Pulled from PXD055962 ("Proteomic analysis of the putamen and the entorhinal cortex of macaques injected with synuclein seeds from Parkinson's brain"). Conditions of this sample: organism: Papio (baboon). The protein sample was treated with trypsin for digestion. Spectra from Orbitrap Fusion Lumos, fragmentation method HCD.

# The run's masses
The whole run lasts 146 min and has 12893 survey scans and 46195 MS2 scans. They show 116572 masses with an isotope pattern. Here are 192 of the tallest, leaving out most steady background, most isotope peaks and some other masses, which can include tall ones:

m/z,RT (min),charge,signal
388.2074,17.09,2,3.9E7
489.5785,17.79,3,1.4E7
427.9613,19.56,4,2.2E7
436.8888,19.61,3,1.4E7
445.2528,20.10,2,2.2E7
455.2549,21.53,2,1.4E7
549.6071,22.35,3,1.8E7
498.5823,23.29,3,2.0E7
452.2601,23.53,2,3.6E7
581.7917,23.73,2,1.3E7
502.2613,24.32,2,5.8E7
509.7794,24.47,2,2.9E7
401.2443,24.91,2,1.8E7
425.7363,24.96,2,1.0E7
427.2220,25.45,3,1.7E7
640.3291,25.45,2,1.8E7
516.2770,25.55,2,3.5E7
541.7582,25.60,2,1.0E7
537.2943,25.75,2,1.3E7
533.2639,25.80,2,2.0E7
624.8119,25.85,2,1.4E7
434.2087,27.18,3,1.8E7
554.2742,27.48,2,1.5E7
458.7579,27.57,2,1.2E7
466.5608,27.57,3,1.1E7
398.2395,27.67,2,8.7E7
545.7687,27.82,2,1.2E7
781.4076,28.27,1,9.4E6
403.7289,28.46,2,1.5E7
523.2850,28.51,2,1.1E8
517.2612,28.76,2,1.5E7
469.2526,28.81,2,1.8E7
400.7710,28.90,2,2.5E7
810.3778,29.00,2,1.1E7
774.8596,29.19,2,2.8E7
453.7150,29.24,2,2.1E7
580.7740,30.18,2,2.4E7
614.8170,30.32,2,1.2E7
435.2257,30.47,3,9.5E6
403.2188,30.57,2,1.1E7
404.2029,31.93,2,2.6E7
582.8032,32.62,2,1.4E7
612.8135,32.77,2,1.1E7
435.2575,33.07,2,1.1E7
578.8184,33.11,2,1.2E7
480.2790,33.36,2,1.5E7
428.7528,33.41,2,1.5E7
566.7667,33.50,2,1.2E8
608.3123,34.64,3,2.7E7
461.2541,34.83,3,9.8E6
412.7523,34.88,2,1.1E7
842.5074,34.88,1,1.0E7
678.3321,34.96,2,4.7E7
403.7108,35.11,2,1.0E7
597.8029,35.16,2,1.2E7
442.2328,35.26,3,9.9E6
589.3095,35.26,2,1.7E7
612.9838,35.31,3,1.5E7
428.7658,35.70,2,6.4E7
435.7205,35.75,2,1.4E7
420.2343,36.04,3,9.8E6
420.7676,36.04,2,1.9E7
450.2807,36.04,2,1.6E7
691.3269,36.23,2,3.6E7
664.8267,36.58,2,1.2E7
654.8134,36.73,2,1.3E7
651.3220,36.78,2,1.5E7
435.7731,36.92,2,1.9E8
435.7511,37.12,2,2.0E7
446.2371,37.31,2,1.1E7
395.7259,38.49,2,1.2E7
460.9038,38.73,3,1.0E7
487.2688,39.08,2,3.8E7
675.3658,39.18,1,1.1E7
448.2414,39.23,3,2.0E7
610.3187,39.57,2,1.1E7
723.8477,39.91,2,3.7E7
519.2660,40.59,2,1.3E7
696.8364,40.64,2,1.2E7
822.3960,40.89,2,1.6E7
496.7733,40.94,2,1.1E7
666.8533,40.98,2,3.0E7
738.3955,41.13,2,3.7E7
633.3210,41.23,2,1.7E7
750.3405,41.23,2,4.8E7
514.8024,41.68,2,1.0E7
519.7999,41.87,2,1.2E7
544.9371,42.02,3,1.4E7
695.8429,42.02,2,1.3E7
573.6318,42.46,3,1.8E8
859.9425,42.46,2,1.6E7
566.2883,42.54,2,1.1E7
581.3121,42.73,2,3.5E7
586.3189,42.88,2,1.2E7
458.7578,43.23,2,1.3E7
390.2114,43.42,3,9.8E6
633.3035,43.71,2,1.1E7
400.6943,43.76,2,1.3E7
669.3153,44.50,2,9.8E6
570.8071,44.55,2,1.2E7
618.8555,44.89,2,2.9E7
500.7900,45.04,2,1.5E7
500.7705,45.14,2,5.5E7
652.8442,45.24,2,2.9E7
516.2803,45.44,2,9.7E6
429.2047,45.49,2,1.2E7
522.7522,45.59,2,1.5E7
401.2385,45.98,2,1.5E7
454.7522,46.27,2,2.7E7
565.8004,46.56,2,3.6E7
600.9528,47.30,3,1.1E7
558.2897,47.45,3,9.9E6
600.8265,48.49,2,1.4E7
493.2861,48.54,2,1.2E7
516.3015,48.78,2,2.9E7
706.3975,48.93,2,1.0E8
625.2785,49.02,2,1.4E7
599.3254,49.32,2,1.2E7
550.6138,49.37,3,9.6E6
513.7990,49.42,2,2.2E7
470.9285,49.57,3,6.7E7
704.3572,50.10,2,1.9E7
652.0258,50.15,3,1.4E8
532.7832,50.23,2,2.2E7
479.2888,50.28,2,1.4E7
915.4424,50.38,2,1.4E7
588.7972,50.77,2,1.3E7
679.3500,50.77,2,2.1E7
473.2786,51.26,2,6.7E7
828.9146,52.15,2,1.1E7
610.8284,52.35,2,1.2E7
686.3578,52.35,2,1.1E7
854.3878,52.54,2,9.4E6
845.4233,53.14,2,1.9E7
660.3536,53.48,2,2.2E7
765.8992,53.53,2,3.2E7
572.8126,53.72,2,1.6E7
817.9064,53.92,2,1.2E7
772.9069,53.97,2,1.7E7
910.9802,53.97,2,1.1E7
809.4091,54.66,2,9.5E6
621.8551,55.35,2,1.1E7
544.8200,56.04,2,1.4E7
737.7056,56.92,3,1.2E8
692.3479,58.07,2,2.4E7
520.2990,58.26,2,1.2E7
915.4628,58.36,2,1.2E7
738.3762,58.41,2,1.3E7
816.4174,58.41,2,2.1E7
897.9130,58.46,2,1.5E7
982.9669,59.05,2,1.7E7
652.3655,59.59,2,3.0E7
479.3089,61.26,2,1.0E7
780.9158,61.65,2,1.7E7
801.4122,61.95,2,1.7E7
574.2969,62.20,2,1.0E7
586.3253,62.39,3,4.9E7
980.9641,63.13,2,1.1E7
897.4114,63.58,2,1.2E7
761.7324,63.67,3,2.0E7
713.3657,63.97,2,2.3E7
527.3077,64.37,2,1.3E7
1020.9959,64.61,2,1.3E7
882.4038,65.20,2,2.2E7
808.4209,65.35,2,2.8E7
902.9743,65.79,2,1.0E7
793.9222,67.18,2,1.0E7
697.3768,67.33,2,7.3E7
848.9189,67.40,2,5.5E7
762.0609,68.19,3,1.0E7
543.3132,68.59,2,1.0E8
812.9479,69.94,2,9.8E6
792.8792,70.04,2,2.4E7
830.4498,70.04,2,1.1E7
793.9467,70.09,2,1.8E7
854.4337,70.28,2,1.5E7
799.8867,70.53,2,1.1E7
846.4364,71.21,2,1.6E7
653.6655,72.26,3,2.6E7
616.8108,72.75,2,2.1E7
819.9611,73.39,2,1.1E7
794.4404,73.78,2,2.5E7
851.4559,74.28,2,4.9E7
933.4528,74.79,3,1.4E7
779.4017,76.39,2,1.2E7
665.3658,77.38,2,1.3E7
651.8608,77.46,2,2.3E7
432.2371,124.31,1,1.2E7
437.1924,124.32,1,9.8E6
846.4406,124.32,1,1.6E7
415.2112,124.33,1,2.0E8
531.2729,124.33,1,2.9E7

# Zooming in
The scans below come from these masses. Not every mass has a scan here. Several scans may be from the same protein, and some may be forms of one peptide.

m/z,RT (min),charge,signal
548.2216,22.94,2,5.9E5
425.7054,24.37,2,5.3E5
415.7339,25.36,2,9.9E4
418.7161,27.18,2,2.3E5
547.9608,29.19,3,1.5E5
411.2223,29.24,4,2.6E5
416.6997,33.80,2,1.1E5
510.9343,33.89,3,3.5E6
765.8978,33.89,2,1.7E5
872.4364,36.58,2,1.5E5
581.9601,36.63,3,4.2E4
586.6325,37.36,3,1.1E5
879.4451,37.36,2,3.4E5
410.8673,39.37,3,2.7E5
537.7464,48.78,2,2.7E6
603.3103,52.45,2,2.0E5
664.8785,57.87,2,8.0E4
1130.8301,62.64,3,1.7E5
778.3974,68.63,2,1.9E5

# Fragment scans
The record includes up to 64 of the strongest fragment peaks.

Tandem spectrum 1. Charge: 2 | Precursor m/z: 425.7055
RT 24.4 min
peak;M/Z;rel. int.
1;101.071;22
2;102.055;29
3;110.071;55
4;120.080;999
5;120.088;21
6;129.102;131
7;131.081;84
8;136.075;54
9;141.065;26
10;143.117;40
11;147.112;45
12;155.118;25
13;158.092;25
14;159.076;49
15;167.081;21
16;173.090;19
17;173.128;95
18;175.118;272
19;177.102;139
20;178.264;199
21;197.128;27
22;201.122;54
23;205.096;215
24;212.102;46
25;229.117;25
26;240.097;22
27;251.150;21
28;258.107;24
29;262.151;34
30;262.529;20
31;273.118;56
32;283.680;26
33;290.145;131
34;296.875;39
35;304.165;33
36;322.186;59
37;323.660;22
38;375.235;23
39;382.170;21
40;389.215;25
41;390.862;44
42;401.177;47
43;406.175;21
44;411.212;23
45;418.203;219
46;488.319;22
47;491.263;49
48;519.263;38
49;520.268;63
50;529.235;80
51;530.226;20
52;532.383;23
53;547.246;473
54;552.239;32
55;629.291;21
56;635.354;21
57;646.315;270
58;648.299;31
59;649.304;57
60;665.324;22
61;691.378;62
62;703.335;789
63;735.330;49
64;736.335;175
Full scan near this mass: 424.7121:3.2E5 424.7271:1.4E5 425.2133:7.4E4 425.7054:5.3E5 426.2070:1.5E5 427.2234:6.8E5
Peptide call: FGVEQDR (high)
Matched peaks:
mz,ion
175.118,y1
290.145,y2
418.203,y3
547.246,y4
646.315,y5
323.660,y5++
703.335,y6
205.096,b2
304.165,b3
158.092,y1-NH3
273.118,y2-NH3
401.177,y3-NH3
529.235,y4-H2O
629.291,y5-NH3
177.102,a2
201.122,internal VE-CO
229.117,internal VE
240.097,internal EQ-H2O
258.107,internal EQ
101.071,imm. Q
102.055,imm. E
120.080,imm. F

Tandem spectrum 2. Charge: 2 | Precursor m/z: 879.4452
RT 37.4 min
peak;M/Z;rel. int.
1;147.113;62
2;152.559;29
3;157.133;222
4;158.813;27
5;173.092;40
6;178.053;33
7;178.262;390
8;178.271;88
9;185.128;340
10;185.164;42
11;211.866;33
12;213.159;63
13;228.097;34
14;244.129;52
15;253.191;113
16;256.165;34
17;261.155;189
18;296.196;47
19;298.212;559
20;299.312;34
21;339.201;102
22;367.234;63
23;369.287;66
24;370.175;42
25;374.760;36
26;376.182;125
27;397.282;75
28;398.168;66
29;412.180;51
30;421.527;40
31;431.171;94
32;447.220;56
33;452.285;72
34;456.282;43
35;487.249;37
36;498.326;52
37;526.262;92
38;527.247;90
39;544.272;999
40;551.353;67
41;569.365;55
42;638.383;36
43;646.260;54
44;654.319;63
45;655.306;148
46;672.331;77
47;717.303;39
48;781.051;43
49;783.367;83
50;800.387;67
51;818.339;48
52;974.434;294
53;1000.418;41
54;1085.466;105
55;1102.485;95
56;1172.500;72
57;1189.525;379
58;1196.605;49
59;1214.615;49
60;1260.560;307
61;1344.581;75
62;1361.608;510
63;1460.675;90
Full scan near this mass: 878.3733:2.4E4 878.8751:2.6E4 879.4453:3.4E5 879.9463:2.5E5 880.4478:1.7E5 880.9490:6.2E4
Peptide call: ALLVTASQC(pam)QQPADNK (fairly high)
Matched peaks:
mz,ion
147.113,y1
261.155,y2
376.182,y3
447.220,y4
544.272,y5
672.331,y6
800.387,y7
974.434,y8
1102.485,y9
1189.525,y10
1260.560,y11
1361.608,y12
1460.675,y13
185.128,b2
298.212,b3
397.282,b4
498.326,b5
569.365,b6
1214.615,b11
244.129,y2-NH3
526.262,y5-H2O
527.247,y5-NH3
654.319,y6-H2O
655.306,y6-NH3
783.367,y7-NH3
1085.466,y9-NH3
1172.500,y10-NH3
1344.581,y12-NH3
551.353,b6-H2O
638.383,b7-H2O
1196.605,b11-H2O
157.133,a2
369.287,a4
173.092,internal TA
185.164,internal LV-CO
213.159,internal LV
398.168,internal PADN
412.180,internal QPAD
431.171,internal QC(pam)Q

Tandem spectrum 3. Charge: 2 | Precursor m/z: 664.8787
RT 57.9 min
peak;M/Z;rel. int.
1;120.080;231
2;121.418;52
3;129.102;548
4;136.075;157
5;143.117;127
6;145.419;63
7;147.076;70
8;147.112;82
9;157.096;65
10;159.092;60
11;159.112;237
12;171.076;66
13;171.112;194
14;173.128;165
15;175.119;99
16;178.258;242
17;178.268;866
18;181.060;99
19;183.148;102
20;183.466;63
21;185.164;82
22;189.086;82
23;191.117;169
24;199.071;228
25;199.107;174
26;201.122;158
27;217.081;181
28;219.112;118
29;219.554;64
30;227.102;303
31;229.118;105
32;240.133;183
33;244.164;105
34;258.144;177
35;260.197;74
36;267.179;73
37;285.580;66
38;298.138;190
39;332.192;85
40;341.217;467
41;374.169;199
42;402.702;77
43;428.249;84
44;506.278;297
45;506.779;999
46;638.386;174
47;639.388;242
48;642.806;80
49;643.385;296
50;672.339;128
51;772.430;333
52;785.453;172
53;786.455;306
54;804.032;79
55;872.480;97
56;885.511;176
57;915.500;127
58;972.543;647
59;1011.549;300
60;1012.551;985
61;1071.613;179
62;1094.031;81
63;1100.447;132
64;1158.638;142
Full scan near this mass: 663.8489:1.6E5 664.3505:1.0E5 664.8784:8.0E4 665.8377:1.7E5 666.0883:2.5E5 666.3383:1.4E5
Peptide call: VASVSLEGLNLAR (high)
Matched peaks:
mz,ion
175.119,y1
643.385,y6
772.430,y7
885.511,y8
972.543,y9
1071.613,y10
1158.638,y11
171.112,b2
258.144,b3
240.133,b3-H2O
143.117,a2
Probably co-isolated: ESVPEFPLSPPK/2 at m/z 663.85, with y1 147.112, b2 217.081, y2 244.164, y3 341.217, y4 428.249, y6 638.386, y7 785.453, y9 1011.549

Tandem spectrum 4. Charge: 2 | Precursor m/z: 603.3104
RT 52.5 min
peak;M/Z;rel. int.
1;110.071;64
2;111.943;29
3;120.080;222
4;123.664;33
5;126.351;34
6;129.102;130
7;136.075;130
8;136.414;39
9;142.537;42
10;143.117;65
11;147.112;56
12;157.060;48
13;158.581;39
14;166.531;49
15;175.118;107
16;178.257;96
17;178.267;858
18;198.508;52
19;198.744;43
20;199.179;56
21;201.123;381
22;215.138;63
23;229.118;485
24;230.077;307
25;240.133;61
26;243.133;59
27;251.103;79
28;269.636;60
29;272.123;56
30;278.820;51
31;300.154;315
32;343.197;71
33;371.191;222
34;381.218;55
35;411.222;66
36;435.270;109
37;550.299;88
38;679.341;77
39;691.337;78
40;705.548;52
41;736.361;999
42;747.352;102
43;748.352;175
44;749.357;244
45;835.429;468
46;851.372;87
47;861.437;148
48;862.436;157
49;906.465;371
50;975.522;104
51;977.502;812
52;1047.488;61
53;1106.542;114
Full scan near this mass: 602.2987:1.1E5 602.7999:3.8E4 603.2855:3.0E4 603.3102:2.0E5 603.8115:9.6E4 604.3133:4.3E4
Peptide call: VEAAVGEDLFR (high)
Matched peaks:
mz,ion
175.118,y1
435.270,y3
550.299,y4
679.341,y5
736.361,y6
835.429,y7
906.465,y8
977.502,y9
1106.542,y10
229.118,b2
300.154,b3
371.191,b4
201.123,a2
343.197,a4
272.123,internal EAA
120.080,imm. F

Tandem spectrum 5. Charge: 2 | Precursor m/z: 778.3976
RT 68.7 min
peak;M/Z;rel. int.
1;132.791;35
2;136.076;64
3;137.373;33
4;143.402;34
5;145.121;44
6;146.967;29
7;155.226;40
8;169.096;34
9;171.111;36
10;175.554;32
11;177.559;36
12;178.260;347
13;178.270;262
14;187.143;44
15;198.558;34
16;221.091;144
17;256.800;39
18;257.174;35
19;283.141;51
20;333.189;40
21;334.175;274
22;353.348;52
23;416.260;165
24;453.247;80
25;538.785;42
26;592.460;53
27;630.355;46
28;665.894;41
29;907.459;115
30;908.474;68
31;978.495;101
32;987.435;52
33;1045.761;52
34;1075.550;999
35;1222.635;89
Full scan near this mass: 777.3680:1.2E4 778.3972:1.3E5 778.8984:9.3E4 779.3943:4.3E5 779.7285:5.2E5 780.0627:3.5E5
Peptide call: YGLFPANYVDLRQ (high)
Matched peaks:
mz,ion
416.260,y3
630.355,y5
907.459,y7
978.495,y8
1075.550,y9
221.091,b2
334.175,b3
169.096,internal PA
171.111,internal GL
283.141,internal PAN
136.076,imm. Y

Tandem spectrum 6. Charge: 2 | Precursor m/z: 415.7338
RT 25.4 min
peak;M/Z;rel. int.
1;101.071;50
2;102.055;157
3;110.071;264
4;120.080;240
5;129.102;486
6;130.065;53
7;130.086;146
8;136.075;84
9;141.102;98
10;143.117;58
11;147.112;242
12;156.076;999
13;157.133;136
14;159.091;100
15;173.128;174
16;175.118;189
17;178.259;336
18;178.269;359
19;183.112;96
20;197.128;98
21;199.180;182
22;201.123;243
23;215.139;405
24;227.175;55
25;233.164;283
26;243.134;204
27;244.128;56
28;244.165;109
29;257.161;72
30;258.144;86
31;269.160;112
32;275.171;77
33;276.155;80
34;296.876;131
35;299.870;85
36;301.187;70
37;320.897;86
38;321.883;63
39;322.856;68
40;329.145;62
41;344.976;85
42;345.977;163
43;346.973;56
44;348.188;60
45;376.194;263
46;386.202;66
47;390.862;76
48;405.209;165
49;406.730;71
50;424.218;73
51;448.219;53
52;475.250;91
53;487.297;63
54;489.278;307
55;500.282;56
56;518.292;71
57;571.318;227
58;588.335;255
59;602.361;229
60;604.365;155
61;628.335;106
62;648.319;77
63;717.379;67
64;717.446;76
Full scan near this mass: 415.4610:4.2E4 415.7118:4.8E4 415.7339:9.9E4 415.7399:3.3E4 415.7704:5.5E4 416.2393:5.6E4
Peptide call: LELAEQK (fairly high)
Matched peaks:
mz,ion
147.112,y1
275.171,y2
475.250,y4
588.335,y5
717.379,y6
243.134,b2
129.102,y1-H2O
130.086,y1-NH3
257.161,y2-H2O
258.144,y2-NH3
386.202,y3-H2O
215.139,a2
406.730,p-H2O++
101.071,imm. Q
102.055,imm. E

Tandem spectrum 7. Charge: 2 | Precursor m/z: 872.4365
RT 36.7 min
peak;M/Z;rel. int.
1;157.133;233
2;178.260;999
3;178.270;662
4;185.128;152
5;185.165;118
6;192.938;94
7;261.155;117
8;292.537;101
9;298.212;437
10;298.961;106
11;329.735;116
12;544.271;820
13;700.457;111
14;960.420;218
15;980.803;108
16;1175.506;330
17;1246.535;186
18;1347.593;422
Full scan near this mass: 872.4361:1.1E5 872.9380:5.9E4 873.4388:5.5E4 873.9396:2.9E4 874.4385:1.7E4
Relative to scan 2, this peptide measures about 14.02 Da lighter. Recurring here: scan 2's b2, b3, y2 and y5. Moved by the same mass: that scan's y8 to 960.420, y10 to 1175.506, y11 to 1246.535, y12 to 1347.593.
Peptide call: ALLVTASQC(cam)QQPADNK (high)
Matched peaks:
mz,ion
261.155,y2
544.271,y5
960.420,y8
1175.506,y10
1246.535,y11
1347.593,y12
185.128,b2
298.212,b3
157.133,a2

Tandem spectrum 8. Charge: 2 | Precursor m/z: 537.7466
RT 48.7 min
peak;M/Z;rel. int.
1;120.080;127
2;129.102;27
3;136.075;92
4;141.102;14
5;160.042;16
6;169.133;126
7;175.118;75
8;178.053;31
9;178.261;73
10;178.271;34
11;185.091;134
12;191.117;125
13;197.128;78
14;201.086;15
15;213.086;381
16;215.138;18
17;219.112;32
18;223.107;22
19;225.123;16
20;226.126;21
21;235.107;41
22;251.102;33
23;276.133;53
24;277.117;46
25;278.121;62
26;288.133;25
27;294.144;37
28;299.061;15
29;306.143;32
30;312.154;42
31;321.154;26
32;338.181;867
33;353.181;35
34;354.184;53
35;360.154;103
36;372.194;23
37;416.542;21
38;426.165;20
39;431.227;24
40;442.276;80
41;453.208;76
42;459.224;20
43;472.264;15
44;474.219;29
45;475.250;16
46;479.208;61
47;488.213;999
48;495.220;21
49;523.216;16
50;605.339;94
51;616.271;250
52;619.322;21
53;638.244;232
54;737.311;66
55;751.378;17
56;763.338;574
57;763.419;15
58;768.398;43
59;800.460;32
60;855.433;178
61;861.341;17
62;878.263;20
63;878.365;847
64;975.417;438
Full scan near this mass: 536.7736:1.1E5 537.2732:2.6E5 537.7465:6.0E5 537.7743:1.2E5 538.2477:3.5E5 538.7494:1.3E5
Peptide call: VPDFYDYR (high)
Matched peaks:
mz,ion
175.118,y1
338.181,y2
453.208,y3
616.271,y4
763.338,y5
878.365,y6
975.417,y7
488.213,y7++
197.128,b2
312.154,b3
459.224,b4
737.311,b6
321.154,y2-NH3
861.341,y6-NH3
479.208,y7-H2O++
294.144,b3-H2O
169.133,a2
431.227,a4
185.091,internal PD-CO
213.086,internal PD
360.154,internal PDF
426.165,internal DFY
523.216,internal PDFY
638.244,internal PDFYD
120.080,imm. F
136.075,imm. Y

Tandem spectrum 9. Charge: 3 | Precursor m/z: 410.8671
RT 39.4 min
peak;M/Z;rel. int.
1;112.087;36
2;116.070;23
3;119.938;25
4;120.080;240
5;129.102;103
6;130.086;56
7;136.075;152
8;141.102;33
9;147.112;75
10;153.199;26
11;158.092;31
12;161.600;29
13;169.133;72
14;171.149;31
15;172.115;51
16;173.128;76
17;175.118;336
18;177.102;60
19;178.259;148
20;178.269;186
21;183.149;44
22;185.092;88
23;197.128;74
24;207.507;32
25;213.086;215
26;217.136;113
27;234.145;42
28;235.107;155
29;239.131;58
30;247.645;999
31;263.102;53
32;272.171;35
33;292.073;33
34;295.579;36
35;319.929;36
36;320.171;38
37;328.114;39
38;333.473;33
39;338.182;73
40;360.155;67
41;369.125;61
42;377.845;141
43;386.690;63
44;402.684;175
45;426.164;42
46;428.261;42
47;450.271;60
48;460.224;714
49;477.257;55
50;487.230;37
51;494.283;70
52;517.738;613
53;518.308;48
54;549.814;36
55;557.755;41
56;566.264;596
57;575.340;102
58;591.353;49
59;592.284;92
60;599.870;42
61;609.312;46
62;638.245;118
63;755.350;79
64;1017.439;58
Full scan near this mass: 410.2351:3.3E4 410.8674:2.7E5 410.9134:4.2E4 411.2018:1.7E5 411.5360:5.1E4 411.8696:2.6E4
Compared with scan 8, this peptide measures about 156.10 Da heavier. The peaks in common include scan 8's b2 and y1. Moved by the same mass, divided by the ion's charge: that scan's y2 to 494.283 (y3 here), y3 to 609.312 (y4 here), y7++ to 566.264 (y8++ here).
Peptide call: VPDFYDYRR (high)
Matched peaks:
mz,ion
175.118,y1
494.283,y3
247.645,y3++
609.312,y4
386.690,y5++
460.224,y6++
517.738,y7++
566.264,y8++
377.845,y8+++
197.128,b2
158.092,y1-NH3
477.257,y3-NH3
239.131,y3-NH3++
592.284,y4-NH3
755.350,y5-NH3
1017.439,y7-NH3
557.755,y8-NH3++
169.133,a2
185.092,internal PD-CO
213.086,internal PD
235.107,internal DF-CO
263.102,internal DF
320.171,internal YR
360.155,internal PDF
426.164,internal DFY
638.245,internal PDFYD
112.087,imm. R-NH3
120.080,imm. F
136.075,imm. Y

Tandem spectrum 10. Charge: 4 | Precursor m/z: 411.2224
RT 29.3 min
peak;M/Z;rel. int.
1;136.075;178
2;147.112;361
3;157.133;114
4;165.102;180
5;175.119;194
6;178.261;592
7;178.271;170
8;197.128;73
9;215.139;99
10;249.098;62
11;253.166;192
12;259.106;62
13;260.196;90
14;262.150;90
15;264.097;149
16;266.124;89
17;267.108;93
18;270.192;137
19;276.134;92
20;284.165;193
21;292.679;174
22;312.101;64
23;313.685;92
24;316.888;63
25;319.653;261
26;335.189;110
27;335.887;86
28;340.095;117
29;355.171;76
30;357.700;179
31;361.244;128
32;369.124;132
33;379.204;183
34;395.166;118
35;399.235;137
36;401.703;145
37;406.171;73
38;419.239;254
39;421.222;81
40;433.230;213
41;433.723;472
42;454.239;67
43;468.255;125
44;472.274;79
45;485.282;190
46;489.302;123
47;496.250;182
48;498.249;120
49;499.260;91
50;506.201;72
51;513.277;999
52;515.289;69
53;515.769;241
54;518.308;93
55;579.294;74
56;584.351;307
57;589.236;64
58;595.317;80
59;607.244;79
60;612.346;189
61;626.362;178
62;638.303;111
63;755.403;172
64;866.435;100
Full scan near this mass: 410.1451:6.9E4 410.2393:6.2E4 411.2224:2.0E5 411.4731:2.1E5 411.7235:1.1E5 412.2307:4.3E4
Peptide call: LRENVFQEHQTLK (high)
Matched peaks:
mz,ion
147.112,y1
260.196,y2
361.244,y3
489.302,y4
626.362,y5
313.685,y5++
755.403,y6
515.769,y8++
270.192,b2
399.235,b3
513.277,b4
612.346,b5
499.260,b12+++
472.274,y4-NH3
866.435,y7-NH3
433.230,y7-H2O++
433.723,y7-NH3++
253.166,b2-NH3
496.250,b4-NH3
595.317,b5-NH3
485.282,a4
584.351,a5
197.128,internal TL-H2O
215.139,internal TL
249.098,internal EH-H2O
266.124,internal HQ
267.108,internal EH
276.134,internal FQ
395.166,internal QEH

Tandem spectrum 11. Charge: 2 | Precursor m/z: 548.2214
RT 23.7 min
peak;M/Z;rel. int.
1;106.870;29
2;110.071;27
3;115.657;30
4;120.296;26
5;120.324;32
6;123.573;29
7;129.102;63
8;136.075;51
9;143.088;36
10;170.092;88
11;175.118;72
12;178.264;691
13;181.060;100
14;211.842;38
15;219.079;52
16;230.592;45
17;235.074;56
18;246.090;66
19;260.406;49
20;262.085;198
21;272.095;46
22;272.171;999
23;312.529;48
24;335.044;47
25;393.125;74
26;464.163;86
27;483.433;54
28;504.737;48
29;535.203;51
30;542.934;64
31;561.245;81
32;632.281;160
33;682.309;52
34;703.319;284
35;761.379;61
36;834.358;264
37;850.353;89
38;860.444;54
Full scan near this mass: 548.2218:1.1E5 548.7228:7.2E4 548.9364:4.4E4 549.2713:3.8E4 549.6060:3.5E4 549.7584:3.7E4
Peptide call: M(ox)NEC(cam)PIC(cam)R (fairly high)
Matched peaks:
mz,ion
175.118,y1
834.358,y6
262.085,b2

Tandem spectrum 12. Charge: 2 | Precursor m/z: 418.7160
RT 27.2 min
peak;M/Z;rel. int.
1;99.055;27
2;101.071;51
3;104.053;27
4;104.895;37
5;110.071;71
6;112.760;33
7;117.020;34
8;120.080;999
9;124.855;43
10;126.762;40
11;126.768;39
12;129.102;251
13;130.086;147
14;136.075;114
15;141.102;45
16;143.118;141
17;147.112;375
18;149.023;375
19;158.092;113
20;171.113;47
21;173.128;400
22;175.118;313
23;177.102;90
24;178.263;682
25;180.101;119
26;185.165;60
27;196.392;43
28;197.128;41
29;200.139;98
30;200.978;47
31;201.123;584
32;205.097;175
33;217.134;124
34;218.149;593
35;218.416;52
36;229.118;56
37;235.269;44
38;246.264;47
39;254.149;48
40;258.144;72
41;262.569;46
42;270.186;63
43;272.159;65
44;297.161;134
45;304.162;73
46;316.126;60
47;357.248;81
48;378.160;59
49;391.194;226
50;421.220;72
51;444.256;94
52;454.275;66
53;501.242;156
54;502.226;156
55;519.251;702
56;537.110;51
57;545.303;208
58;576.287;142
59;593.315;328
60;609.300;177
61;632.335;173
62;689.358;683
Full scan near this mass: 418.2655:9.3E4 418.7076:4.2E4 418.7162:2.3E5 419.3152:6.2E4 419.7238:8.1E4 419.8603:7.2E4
Peptide call: FGIQSER (high)
Matched peaks:
mz,ion
175.118,y1
304.162,y2
391.194,y3
519.251,y4
632.335,y5
689.358,y6
205.097,b2
158.092,y1-NH3
501.242,y4-H2O
502.226,y4-NH3
177.102,a2
101.071,imm. Q
120.080,imm. F

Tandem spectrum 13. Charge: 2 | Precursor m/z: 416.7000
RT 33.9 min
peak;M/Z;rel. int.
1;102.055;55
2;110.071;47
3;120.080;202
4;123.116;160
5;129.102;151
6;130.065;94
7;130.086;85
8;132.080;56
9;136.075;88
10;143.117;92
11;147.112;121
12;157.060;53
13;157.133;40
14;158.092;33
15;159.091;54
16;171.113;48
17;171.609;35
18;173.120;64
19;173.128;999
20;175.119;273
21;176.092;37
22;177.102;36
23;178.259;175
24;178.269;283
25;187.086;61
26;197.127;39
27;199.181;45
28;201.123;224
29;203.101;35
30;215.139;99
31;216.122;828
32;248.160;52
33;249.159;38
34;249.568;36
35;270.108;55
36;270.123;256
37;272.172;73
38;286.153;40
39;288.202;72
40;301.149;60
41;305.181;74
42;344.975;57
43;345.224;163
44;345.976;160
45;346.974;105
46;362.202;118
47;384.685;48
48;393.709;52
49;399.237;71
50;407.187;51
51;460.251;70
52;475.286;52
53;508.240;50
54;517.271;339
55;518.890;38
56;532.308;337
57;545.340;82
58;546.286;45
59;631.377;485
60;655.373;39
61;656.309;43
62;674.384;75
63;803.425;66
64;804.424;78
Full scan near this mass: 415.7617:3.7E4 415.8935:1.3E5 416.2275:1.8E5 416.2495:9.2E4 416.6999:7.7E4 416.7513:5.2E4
Peptide call: EWGDGIR (fairly high)
Matched peaks:
mz,ion
175.119,y1
288.202,y2
345.224,y3
460.251,y4
517.271,y5
158.092,y1-NH3
102.055,a1
159.091,imm. W
Probably co-isolated: SLVGLGGTK/2 at m/z 416.25, with y1 147.112, b2 201.123, y2 248.160, y3 305.181, y4 362.202, y5 475.286, y6 532.308, y7 631.377

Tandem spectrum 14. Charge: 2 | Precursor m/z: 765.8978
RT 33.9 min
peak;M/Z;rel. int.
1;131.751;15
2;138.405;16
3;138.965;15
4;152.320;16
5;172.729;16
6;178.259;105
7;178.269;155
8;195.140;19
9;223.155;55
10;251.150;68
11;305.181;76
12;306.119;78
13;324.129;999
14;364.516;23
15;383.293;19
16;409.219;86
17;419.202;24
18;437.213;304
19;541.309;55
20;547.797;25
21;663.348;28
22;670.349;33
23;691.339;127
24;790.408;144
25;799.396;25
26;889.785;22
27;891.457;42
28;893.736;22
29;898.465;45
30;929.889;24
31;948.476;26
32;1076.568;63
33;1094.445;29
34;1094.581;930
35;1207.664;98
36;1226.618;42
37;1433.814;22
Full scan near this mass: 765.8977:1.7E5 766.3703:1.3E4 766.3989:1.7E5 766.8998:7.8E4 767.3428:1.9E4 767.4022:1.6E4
Peptide call: DAHIPVVEEHVTGK (high)
Matched peaks:
mz,ion
305.181,y3
541.309,y5
670.349,y6
799.396,y7
898.465,y8
1094.581,y10
547.797,y10++
1207.664,y11
324.129,b3
437.213,b4
1226.618,b11
1076.568,y10-H2O
306.119,b3-H2O
419.202,b4-H2O
409.219,a4
223.155,internal HI-CO
251.150,internal HI
691.339,internal PVVEEH

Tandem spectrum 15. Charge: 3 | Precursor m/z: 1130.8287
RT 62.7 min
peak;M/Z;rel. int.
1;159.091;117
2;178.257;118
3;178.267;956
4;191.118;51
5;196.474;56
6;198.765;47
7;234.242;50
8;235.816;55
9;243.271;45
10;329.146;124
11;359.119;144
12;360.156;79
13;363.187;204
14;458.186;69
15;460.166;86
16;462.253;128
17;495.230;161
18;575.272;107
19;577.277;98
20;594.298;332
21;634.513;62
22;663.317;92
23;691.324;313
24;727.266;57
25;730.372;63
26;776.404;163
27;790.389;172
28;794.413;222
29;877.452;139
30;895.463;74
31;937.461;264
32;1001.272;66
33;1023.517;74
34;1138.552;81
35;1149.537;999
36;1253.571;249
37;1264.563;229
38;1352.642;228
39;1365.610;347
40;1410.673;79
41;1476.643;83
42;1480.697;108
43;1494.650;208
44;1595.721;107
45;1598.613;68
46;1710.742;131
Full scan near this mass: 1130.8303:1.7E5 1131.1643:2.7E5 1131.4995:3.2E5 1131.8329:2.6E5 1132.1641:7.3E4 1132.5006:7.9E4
Peptide call: ASAGHAVSITQDDVGADDWETDPDFVNDVSEK (high)
Matched peaks:
mz,ion
363.187,y3
462.253,y4
577.277,y5
691.324,y6
790.389,y7
937.461,y8
1149.537,y10
575.272,y10++
1264.563,y11
1365.610,y12
1494.650,y13
495.230,b6
594.298,b7
794.413,b9
895.463,b10
1023.517,b11
1138.552,b12
1253.571,b13
1352.642,b14
1480.697,b16
1595.721,b17
1710.742,b18
1476.643,y13-H2O
663.317,b8-H2O
776.404,b9-H2O
877.452,b10-H2O
329.146,internal VND
359.119,internal QDD
360.156,internal PDF
458.186,internal QDDV
460.166,internal TQDD
159.091,imm. W

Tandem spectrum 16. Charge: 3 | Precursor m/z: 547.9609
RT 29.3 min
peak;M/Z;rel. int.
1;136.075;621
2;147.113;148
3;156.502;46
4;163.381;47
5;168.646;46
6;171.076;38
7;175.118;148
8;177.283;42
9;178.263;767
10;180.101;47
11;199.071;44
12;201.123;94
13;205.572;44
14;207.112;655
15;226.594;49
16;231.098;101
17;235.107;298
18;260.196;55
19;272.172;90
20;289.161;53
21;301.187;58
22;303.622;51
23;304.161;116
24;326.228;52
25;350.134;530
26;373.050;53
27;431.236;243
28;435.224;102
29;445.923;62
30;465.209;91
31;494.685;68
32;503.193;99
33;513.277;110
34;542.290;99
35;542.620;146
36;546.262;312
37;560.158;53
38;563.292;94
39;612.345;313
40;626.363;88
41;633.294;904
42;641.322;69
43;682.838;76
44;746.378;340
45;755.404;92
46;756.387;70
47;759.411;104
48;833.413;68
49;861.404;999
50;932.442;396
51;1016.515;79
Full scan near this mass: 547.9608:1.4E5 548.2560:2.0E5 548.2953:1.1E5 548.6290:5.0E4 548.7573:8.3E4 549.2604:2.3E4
Same neutral mass as scan 10, at another charge and at about the same time. Recurring here: that scan's b4, b5, y1, y2, y5 and y6.
Peptide call: LRENVFQEHQTLK (fairly high)
Matched peaks:
mz,ion
147.113,y1
260.196,y2
626.363,y5
755.404,y6
513.277,b4
612.345,b5
759.411,b6
1016.515,b8
641.322,b10++
756.387,y12-NH3++
682.838,b11-H2O++
542.290,p-NH3+++
542.620,p-NH3+++ isotope
Probably co-isolated: YADLSDAANR/2 at m/z 548.26, with y1 175.118, b2 235.107, y2 289.161, b3 350.134, y4 431.236, y5 546.262, y6 633.294, y7 746.378, y8 861.404, y9 932.442

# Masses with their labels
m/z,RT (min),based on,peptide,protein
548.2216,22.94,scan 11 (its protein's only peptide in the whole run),M(ox)NEC(cam)PIC(cam)R,RFFL (rests on one peptide)
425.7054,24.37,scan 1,FGVEQDR,CTTN
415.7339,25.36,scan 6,LELAEQK,PPFIA2
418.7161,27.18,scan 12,FGIQSER,CTTN
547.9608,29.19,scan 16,LRENVFQEHQTLK,CTTN
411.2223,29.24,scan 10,LRENVFQEHQTLK,CTTN
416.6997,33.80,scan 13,EWGDGIR,SLC12A5
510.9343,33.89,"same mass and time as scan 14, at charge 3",DAHIPVVEEHVTGK,MAP2
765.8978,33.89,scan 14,DAHIPVVEEHVTGK,MAP2
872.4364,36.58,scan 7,ALLVTASQC(cam)QQPADNK,Adenylyl cyclase-associated protein (A0A096N1K2)
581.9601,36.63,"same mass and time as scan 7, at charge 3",ALLVTASQC(cam)QQPADNK,Adenylyl cyclase-associated protein (A0A096N1K2)
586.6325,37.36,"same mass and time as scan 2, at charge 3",ALLVTASQC(pam)QQPADNK,Adenylyl cyclase-associated protein (A0A096N1K2)
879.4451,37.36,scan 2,ALLVTASQC(pam)QQPADNK,Adenylyl cyclase-associated protein (A0A096N1K2)
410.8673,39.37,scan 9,VPDFYDYRR,UQCRFS1
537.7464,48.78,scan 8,VPDFYDYR,UQCRFS1
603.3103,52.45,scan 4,VEAAVGEDLFR,glutathione transferase (A0A096P6A9)
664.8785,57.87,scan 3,VASVSLEGLNLAR,PPFIA2
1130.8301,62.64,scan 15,ASAGHAVSITQDDVGADDWETDPDFVNDVSEK,CTTN
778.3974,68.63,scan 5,YGLFPANYVDLRQ,CTTN

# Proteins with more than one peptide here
- Scans 1, 5, 10, 12, 15 and 16: 5 peptides of Src substrate cortactin (CTTN, A0A8I5R0Y8, Papio anubis). These scans cover residues 4-35, 58-70, 88-94, 273-279 and 538-550 of its 550 residues.
- Scans 3 and 6: 2 peptides of PTPRF interacting protein alpha 2 (PPFIA2, A0A2I3LWT9, Papio anubis). These scans cover residues 389-395 and 685-697 of its 1257 residues.
- Scans 8 and 9: 2 peptides of Ubiquinol-cytochrome c reductase, Rieske iron-sulfur polypeptide 1 (UQCRFS1, A0A0A0MXF2, Papio anubis). These scans cover residues 134-142 of its 323 residues.